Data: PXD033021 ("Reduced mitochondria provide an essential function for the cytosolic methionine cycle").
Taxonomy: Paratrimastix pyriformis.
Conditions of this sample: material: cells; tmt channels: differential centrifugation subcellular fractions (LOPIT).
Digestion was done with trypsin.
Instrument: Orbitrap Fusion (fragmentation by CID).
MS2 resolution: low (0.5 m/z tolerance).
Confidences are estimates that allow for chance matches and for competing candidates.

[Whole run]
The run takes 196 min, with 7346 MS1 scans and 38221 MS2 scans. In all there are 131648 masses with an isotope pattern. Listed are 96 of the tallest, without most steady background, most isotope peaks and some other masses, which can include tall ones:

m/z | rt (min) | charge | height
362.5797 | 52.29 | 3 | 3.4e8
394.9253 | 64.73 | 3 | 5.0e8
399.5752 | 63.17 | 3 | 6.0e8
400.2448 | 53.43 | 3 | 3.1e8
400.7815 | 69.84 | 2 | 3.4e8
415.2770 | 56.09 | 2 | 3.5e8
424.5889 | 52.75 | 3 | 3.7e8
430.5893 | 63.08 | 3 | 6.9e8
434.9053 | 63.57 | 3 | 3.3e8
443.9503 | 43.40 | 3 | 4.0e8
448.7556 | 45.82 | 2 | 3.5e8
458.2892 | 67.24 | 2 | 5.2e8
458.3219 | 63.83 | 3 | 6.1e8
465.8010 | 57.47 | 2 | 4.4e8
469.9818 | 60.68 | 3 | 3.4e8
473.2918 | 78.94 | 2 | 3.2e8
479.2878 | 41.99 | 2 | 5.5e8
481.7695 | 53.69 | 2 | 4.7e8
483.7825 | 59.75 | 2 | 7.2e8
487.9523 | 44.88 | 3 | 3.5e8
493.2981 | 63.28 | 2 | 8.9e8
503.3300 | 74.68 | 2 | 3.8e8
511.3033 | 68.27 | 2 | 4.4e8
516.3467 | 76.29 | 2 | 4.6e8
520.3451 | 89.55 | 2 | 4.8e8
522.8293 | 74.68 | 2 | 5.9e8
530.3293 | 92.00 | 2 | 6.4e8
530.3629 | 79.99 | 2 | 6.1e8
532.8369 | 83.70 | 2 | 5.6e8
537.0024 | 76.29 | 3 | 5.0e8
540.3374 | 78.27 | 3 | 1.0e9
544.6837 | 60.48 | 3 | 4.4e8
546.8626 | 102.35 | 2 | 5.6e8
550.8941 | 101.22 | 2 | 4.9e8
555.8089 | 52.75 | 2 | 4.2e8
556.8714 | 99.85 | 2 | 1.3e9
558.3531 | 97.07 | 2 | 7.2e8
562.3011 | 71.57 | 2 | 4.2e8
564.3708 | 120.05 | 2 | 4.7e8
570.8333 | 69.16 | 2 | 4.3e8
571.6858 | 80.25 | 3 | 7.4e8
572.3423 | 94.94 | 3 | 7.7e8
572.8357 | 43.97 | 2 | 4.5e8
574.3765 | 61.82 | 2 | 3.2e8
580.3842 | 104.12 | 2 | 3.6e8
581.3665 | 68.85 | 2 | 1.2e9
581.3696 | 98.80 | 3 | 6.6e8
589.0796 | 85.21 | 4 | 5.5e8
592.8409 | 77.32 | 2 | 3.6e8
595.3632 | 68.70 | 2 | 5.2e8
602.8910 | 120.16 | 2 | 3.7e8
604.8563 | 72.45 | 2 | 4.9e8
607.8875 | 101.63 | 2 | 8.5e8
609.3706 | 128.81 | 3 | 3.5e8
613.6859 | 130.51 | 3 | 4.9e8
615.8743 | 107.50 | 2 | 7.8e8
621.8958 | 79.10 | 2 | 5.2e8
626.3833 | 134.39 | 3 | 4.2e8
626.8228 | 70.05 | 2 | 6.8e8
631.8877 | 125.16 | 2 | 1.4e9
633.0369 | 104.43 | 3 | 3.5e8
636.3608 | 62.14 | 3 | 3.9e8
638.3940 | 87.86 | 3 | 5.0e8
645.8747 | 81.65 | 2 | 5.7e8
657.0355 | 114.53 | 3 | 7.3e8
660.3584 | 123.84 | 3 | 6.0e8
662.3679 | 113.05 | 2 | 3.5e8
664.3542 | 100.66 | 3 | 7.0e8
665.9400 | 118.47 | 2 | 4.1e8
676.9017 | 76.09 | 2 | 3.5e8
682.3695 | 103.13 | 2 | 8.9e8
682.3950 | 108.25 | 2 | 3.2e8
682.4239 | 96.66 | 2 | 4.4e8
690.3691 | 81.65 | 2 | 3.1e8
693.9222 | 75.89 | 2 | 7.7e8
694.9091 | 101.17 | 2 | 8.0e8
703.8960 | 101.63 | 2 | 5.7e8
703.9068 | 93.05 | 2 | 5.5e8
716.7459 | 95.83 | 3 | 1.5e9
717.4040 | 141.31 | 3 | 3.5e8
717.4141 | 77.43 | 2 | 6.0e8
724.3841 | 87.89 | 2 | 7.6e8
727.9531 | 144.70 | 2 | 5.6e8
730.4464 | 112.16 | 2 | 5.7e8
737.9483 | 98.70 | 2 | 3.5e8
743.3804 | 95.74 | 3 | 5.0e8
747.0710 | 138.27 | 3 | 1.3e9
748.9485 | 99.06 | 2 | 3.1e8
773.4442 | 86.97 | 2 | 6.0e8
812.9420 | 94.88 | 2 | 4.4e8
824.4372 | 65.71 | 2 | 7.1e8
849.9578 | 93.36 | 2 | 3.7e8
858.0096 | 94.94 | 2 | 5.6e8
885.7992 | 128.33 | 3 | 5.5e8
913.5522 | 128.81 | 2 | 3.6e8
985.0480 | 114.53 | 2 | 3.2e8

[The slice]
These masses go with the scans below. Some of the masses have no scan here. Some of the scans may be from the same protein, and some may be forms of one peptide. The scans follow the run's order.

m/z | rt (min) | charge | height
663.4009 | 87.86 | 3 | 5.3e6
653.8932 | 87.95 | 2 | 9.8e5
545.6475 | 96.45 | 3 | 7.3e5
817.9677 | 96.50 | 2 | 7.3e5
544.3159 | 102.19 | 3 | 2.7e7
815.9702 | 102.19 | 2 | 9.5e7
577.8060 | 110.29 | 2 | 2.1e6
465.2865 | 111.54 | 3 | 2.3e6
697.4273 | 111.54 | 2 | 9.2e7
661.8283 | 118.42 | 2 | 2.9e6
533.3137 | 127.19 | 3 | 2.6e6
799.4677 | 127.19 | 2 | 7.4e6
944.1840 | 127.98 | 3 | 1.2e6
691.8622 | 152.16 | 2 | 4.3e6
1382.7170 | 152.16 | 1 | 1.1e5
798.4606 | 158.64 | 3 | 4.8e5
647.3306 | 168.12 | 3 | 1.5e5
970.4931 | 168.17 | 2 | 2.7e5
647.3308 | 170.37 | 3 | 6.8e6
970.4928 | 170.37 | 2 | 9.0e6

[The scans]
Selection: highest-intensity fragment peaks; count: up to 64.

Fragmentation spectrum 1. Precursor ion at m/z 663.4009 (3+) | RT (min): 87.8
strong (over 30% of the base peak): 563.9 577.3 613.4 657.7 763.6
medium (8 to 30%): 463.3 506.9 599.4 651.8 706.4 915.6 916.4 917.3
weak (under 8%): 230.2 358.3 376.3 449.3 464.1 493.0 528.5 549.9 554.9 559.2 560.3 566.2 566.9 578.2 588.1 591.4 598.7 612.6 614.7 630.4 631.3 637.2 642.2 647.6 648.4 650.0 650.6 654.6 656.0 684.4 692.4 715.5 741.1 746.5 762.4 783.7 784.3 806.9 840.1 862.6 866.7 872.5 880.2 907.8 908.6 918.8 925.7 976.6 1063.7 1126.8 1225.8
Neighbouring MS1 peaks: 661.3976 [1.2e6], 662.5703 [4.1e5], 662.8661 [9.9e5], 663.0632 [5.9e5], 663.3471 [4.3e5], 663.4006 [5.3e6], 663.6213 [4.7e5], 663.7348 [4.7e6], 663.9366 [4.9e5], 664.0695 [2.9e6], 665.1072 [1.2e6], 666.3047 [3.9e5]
Fragment matches: 376.3: y(1); 463.3: y(2); 506.9: b(6)^2; 560.3: y(3)-17; 563.9: b(7)^2; 577.3: y(3); 578.2: y(3) isotope; 613.4: b(8)^2; 657.7: prec-18^3; 706.4: b(9)^2; 715.5: b(3); 746.5: y(4)-17; 763.6: y(4) or b(10)^2; 806.9: b(11)^2; 862.6: y(5); 908.6: b(5)-17; 925.7: b(5); 976.6: y(6); 1063.7: y(7); 1126.8: b(7); 1225.8: b(8)
Possible identities:
#1 [+229.1629]-K[+229.1629]AGPLSNVWNSK[+229.1629], 0.99

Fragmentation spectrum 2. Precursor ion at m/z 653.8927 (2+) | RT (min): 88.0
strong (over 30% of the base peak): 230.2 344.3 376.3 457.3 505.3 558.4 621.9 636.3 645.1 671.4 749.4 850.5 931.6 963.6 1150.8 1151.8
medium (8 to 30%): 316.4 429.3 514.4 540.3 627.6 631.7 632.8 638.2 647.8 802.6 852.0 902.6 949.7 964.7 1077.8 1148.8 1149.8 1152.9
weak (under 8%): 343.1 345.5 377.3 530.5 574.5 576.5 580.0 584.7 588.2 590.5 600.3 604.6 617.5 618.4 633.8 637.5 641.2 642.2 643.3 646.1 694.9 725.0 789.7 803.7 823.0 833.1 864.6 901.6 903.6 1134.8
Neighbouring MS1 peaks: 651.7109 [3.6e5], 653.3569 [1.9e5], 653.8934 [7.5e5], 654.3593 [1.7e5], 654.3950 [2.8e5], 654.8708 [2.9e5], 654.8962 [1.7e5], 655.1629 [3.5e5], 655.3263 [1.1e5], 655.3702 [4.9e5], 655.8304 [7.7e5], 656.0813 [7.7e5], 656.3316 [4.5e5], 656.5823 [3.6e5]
Fragment matches: 316.4: a(1); 344.3: b(1); 376.3: y(1); 377.3: y(1) isotope; 429.3: a(2); 457.3: b(2); 505.3: y(2); 530.5: a(3); 540.3: b(3)-18; 558.4: b(3); 636.3: y(3); 645.1: prec-18^2; 671.4: b(4); 749.4: y(4); 802.6: b(5); 803.7: b(5) isotope; 850.5: y(5); 931.6: b(6); 963.6: y(6); 964.7: y(6) isotope
Possible identities:
#1 [+229.1629]-NITIMEK[+229.1629], 0.99

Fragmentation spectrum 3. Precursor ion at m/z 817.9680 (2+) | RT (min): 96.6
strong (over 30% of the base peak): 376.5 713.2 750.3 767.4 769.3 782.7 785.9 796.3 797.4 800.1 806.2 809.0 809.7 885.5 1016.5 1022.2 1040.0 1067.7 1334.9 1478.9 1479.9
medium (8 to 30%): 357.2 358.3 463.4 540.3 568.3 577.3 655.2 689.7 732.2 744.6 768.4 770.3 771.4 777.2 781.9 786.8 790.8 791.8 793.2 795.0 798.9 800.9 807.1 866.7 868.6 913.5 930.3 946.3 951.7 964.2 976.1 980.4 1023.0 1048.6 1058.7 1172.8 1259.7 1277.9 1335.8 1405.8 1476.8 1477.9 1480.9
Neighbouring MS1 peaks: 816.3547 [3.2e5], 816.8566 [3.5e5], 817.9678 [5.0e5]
Fragment matches: 376.5: y(1); 463.4: y(2); 767.4: y(4); 768.4: y(4) isotope; 809.0: prec-18^2; 866.7: y(5); 868.6: b(7); 1058.7: b(8); 1067.7: y(7); 1172.8: b(9); 1259.7: b(10); 1277.9: y(9); 1334.9: y(10); 1335.8: y(10) isotope
Possible identities:
#1 [+229.1629]-AGPLSNVW[+3.9949]NSK[+229.1629], 0.90

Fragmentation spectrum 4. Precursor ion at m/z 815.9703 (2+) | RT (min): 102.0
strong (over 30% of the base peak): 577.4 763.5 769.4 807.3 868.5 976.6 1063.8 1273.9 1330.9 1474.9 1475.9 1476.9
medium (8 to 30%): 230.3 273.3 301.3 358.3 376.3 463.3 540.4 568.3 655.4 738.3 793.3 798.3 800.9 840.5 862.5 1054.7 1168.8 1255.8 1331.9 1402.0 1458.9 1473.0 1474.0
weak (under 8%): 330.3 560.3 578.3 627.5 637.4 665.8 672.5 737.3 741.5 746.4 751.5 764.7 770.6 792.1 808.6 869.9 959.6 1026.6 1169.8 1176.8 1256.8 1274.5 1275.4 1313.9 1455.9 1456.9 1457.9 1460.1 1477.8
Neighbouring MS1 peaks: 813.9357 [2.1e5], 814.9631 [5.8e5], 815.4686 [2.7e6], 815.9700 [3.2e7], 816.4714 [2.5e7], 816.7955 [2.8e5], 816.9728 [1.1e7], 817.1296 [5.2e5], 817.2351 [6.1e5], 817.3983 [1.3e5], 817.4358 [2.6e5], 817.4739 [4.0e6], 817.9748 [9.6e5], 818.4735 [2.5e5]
Relative to scan 3, this peptide measures about 4.00 Da lighter. The peaks in common include scan 3's b(7), y(1) and y(2). Moved by the same mass: that scan's b(8) to 1054.7, b(9) to 1168.8, y(4) to 763.5, y(5) to 862.5, y(7) to 1063.8.
Fragment matches: 273.3: a(1); 301.3: b(1); 330.3: a(2); 358.3: b(2); 376.3: y(1); 463.3: y(2); 540.4: a(4); 560.3: y(3)-17; 568.3: b(4); 577.4: y(3); 578.3: y(3) isotope; 627.5: a(5); 655.4: b(5); 741.5: a(6); 746.4: y(4)-17; 751.5: b(6)-18; 763.5: y(4); 769.4: b(6); 770.6: b(6) isotope; 807.3: prec-18^2; 862.5: y(5); 868.5: b(7); 959.6: y(6)-17; 976.6: y(6); 1026.6: a(8); 1054.7: b(8); 1063.8: y(7); 1168.8: b(9); 1169.8: b(9) isotope; 1176.8: y(8); 1255.8: b(10) or y(9)-18; 1273.9: y(9); 1313.9: y(10)-17; 1330.9: y(10); 1331.9: y(10) isotope
Possible identities:
#1 [+229.1629]-AGPLSNVWNSK[+229.1629], 0.99

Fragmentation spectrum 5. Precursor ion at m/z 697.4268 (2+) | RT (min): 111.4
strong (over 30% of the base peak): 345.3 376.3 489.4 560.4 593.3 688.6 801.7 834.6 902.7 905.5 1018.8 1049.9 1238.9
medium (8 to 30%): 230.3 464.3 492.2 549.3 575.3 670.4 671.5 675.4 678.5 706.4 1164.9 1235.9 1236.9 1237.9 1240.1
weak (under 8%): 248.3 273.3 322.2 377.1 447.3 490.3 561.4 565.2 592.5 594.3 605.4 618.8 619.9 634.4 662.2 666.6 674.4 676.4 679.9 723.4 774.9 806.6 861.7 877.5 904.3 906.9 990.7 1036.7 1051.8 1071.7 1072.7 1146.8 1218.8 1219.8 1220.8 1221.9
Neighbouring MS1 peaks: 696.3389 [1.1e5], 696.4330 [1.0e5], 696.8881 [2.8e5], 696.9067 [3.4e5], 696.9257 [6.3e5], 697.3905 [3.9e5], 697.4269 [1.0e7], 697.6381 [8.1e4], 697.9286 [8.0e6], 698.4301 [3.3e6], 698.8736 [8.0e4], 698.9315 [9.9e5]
Fragment matches: 345.3: b(1); 376.3: y(1); 377.1: y(1) isotope; 464.3: a(2); 489.4: y(2); 490.3: y(2) isotope; 492.2: b(2); 560.4: y(3); 561.4: y(3) isotope; 565.2: a(3); 575.3: b(3)-18; 593.3: b(3); 594.3: b(3) isotope; 671.5: y(4)-17; 678.5: a(4); 706.4: b(4); 801.7: y(5); 806.6: a(5); 834.6: b(5); 877.5: a(6); 902.7: y(6); 905.5: b(6); 990.7: a(7); 1018.8: b(7); 1049.9: y(7)
Possible identities:
#1 [+229.1629]-DFTLQALK[+229.1629], 0.99

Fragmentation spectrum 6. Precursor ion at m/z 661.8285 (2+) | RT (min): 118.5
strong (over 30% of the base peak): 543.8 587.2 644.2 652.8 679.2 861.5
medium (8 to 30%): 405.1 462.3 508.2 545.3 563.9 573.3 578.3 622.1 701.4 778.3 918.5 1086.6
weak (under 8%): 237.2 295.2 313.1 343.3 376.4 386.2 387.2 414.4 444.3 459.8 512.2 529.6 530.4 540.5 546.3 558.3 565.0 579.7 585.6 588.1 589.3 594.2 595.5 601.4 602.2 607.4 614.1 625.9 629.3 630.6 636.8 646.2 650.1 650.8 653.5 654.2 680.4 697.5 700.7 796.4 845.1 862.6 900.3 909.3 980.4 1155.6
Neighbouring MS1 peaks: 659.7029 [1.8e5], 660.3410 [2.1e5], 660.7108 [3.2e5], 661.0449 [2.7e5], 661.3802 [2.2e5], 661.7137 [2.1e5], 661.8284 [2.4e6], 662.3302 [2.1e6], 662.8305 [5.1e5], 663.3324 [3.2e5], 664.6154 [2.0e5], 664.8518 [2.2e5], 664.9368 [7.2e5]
Fragment matches: 237.2: y(2); 343.3: b(1); 405.1: y(4); 414.4: b(2); 444.3: y(5)-18; 462.3: y(5); 545.3: b(3); 546.3: b(3) isotope; 622.1: y(6); 644.2: b(4); 652.8: prec-18^2; 679.2: y(7); 680.4: y(7) isotope; 701.4: b(5); 778.3: y(8); 861.5: b(6); 862.6: b(6) isotope; 900.3: b(7)-18; 909.3: y(9); 918.5: b(7); 980.4: y(10); 1086.6: b(9); 1155.6: b(10)-18
Possible identities:
#1 [+229.1629]-IAMVGC[+57.0215]GPASM, 0.99

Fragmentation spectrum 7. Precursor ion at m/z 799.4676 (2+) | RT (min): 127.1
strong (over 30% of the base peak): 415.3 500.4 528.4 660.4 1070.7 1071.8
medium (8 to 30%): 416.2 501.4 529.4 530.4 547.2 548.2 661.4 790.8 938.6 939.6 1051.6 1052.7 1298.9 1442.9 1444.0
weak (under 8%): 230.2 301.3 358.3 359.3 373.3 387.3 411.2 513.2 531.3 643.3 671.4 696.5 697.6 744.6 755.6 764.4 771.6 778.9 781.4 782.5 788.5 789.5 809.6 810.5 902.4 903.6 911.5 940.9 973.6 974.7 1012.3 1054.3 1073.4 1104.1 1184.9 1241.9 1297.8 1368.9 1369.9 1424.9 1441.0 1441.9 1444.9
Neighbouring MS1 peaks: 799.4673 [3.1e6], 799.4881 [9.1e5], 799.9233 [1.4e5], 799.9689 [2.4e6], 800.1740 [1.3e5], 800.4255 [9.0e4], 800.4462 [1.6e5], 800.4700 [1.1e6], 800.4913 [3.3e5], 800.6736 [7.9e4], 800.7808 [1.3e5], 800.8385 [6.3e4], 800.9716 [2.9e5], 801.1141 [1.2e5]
Fragment matches: 301.3: b(1); 358.3: b(2); 387.3: a(3); 415.3: b(3); 416.2: b(3) isotope; 500.4: a(4); 528.4: b(4); 529.4: b(4) isotope; 547.2: y(4); 643.3: y(5)-17; 660.4: y(5); 696.5: b(6); 790.8: prec-18^2; 809.6: b(7); 938.6: b(8); 973.6: y(8); 1051.6: b(9); 1052.7: y(9)-18; 1070.7: y(9); 1297.8: y(12)
Possible identities:
#1 [+229.1629]-AGGIPAIEIPQFR, 0.99

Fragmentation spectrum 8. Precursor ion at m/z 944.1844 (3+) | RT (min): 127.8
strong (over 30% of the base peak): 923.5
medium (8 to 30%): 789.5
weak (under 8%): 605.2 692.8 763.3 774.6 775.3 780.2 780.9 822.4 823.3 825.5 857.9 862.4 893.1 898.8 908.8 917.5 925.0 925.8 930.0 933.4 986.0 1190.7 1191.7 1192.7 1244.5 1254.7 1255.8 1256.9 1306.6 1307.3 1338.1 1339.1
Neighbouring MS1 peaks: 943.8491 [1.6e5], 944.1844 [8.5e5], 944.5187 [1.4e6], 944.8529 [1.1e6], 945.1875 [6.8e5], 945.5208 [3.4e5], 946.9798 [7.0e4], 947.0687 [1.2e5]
Fragment matches: 923.5: b(14)-17^2; 1254.7: y(12)
Possible identities:
#1 [+229.1629]-DFLSAVANATK[+229.1629]PGMM[+15.9949]PAATPLPR, 0.45
#2 [+229.1629]-DFLSAVANATK[+229.1629]PGM[+15.9949]MPAATPLPR, 0.45
The peaks do not settle the modification site.

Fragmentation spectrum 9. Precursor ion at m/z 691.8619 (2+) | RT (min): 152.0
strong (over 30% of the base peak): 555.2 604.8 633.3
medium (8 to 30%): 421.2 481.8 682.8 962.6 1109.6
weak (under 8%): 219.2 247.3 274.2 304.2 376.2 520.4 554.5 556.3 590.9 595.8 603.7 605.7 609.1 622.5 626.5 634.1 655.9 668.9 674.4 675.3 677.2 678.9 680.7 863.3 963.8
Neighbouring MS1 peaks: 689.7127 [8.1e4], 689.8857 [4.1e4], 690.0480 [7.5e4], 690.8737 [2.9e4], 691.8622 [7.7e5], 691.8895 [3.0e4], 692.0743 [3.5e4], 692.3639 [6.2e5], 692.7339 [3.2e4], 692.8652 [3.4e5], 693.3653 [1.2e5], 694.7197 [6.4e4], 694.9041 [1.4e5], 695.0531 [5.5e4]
Fragment matches: 274.2: y(3); 421.2: y(4); 682.8: prec-18^2; 962.6: b(7); 963.8: b(7) isotope; 1109.6: b(8)
Possible identities:
#1 [+229.1629]-DQGFDAVFVGV, 0.99

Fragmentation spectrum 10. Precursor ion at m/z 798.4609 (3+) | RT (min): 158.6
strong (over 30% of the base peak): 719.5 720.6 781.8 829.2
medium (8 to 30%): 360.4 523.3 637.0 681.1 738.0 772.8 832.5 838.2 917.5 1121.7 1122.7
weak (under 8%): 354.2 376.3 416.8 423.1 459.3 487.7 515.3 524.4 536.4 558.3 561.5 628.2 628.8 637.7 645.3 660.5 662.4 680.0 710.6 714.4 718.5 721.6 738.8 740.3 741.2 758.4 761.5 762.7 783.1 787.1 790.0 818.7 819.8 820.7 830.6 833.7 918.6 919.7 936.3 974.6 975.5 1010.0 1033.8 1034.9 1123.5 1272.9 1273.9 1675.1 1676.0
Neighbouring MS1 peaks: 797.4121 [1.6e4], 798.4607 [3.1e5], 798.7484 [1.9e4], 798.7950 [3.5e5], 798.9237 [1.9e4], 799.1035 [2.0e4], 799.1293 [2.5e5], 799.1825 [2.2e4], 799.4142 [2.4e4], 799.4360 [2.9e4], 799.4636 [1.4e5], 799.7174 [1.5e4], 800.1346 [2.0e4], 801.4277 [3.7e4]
Fragment matches: 360.4: y(4)^2; 376.3: y(1); 515.3: b(3); 523.3: y(2); 524.4: y(2) isotope; 561.5: b(9)^2; 637.0: y(10)^2; 662.4: b(4); 681.1: b(12)^2; 710.6: y(11)^2; 719.5: y(4); 720.6: y(4) isotope; 738.0: b(13)^2; 761.5: b(5); 772.8: b(14)-18^2; 781.8: b(14)^2; 829.2: b(15)-18^2; 832.5: y(5); 838.2: b(15)^2; 917.5: b(7); 918.6: b(7) isotope; 974.6: b(8); 975.5: b(8) isotope; 1033.8: y(7); 1121.7: b(9); 1122.7: b(9) isotope; 1272.9: y(10); 1675.1: b(15); 1676.0: b(15) isotope
Possible identities:
#1 [+229.1629]-DAVFVGVGFPAANSIPVFK[+229.1629], 0.99

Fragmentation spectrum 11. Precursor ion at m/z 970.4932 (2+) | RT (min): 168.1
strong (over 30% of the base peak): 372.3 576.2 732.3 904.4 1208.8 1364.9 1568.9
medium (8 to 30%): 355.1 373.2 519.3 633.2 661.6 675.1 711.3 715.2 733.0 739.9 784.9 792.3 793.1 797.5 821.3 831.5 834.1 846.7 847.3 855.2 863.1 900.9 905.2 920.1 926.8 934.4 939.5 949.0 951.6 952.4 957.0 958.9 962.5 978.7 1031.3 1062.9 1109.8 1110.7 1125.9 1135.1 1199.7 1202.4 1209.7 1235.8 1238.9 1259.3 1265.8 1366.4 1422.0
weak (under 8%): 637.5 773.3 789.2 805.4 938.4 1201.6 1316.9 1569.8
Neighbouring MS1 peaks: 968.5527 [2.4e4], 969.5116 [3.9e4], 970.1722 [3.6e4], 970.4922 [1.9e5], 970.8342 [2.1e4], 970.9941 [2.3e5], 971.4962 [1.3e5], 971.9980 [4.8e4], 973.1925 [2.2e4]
Compared with scan 9, the neutral mass is about 557.26 Da heavier. Recurring here: that scan's b(7). Moved by the same mass: scan 9's y(3) to 831.5 (y(9) here), y(4) to 978.7 (y(10) here).
Fragment matches: 372.3: y(4); 373.2: y(4) isotope; 519.3: y(5); 576.2: y(6); 732.3: y(8); 792.3: b(5); 831.5: y(9); 962.5: b(7); 978.7: y(10); 1208.8: b(9); 1209.7: b(9) isotope; 1265.8: b(10); 1364.9: b(11); 1422.0: b(12); 1568.9: b(13); 1569.8: b(13) isotope
Possible identities:
#1 [+229.1629]-DQGFDAVFVGVGFPAAN, 0.99

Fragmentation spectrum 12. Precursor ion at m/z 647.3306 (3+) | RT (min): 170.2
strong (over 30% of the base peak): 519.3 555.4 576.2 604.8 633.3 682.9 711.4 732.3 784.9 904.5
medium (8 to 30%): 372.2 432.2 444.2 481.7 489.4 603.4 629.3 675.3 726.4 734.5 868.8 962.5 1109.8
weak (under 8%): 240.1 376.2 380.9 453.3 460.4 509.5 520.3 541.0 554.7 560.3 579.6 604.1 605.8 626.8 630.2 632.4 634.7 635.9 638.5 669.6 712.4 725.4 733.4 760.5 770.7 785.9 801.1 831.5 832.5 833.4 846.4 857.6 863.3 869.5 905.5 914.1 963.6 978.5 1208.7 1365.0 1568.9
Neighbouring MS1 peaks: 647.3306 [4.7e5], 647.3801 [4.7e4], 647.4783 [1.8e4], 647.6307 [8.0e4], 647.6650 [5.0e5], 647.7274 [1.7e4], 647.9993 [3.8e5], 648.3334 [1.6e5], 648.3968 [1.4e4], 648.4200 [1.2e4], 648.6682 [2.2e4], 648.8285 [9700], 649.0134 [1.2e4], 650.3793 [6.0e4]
The same neutral mass as scan 11, at another charge, but 2 min later. Shared peaks include that scan's b(7), b(9), y(4), y(5), y(6), y(8), y(9) and y(10).
Fragment matches: 372.2: y(4); 432.2: b(6)^2; 481.7: b(7)^2; 519.3: y(5); 520.3: y(5) isotope; 555.4: b(8)^2; 576.2: y(6); 604.8: b(9)^2; 633.3: b(10)^2; 675.3: y(7); 682.9: b(11)^2; 711.4: b(12)^2; 725.4: y(15)-18^2; 732.3: y(8); 733.4: y(8) isotope; 734.5: y(15)^2; 784.9: b(13)^2; 831.5: y(9); 832.5: y(9) isotope; 846.4: b(6)-17; 863.3: b(6); 868.8: b(15)^2; 904.5: b(16)^2; 962.5: b(7); 963.6: b(7) isotope; 978.5: y(10); 1208.7: b(9)
Possible identities:
#1 [+229.1629]-DQGFDAVFVGVGFPAAN, 0.99

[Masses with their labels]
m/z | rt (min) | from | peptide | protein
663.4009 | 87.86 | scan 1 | [+229.1629]-K[+229.1629]AGPLSNVWNSK[+229.1629] | dihydropyrimidine dehydrogenase (NADP(+)) (A0ABQ8UP25)
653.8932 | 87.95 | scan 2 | [+229.1629]-NITIMEK[+229.1629] | dihydropyrimidine dehydrogenase (NADP(+)) (A0ABQ8UP25)
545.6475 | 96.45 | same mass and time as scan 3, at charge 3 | [+229.1629]-AGPLSNVW[+3.9949]NSK[+229.1629] | dihydropyrimidine dehydrogenase (NADP(+)) (A0ABQ8UP25)
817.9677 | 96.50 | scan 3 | [+229.1629]-AGPLSNVW[+3.9949]NSK[+229.1629] | dihydropyrimidine dehydrogenase (NADP(+)) (A0ABQ8UP25)
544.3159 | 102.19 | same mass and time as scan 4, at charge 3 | [+229.1629]-AGPLSNVWNSK[+229.1629] | dihydropyrimidine dehydrogenase (NADP(+)) (A0ABQ8UP25)
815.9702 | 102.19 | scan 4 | [+229.1629]-AGPLSNVWNSK[+229.1629] | dihydropyrimidine dehydrogenase (NADP(+)) (A0ABQ8UP25)
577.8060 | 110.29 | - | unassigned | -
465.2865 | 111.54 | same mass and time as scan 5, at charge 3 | [+229.1629]-DFTLQALK[+229.1629] | dihydropyrimidine dehydrogenase (NADP(+)) (A0ABQ8UP25)
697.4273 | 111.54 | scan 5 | [+229.1629]-DFTLQALK[+229.1629] | dihydropyrimidine dehydrogenase (NADP(+)) (A0ABQ8UP25)
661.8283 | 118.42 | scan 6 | [+229.1629]-IAMVGC[+57.0215]GPASM | dihydropyrimidine dehydrogenase (NADP(+)) (A0ABQ8UP25)
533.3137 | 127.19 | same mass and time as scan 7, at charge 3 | [+229.1629]-AGGIPAIEIPQFR | dihydropyrimidine dehydrogenase (NADP(+)) (A0ABQ8UP25)
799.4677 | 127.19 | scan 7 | [+229.1629]-AGGIPAIEIPQFR | dihydropyrimidine dehydrogenase (NADP(+)) (A0ABQ8UP25)
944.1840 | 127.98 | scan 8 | [+229.1629]-DFLSAVANATK[+229.1629]PGMM[+15.9949]PAATPLPR (site uncertain) | dihydropyrimidine dehydrogenase (NADP(+)) (A0ABQ8UP25)
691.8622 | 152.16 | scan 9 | [+229.1629]-DQGFDAVFVGV | dihydropyrimidine dehydrogenase (NADP(+)) (A0ABQ8UP25)
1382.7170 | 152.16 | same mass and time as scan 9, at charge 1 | [+229.1629]-DQGFDAVFVGV | dihydropyrimidine dehydrogenase (NADP(+)) (A0ABQ8UP25)
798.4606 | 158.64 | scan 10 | [+229.1629]-DAVFVGVGFPAANSIPVFK[+229.1629] | dihydropyrimidine dehydrogenase (NADP(+)) (A0ABQ8UP25)
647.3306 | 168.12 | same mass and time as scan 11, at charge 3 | [+229.1629]-DQGFDAVFVGVGFPAAN | dihydropyrimidine dehydrogenase (NADP(+)) (A0ABQ8UP25)
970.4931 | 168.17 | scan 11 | [+229.1629]-DQGFDAVFVGVGFPAAN | dihydropyrimidine dehydrogenase (NADP(+)) (A0ABQ8UP25)
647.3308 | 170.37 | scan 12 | [+229.1629]-DQGFDAVFVGVGFPAAN | dihydropyrimidine dehydrogenase (NADP(+)) (A0ABQ8UP25)
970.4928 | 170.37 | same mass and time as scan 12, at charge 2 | [+229.1629]-DQGFDAVFVGVGFPAAN | dihydropyrimidine dehydrogenase (NADP(+)) (A0ABQ8UP25)

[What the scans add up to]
- Scans 1, 2, 3, 4, 5, 6, 7, 8, 9, 10, 11 and 12: 10 peptides of dihydropyrimidine dehydrogenase (NADP(+)) (PAPYR_2780, A0ABQ8UP25). These scans cover residues 185-195, 208-214, 218-230 and 259-324 of its 1051 residues.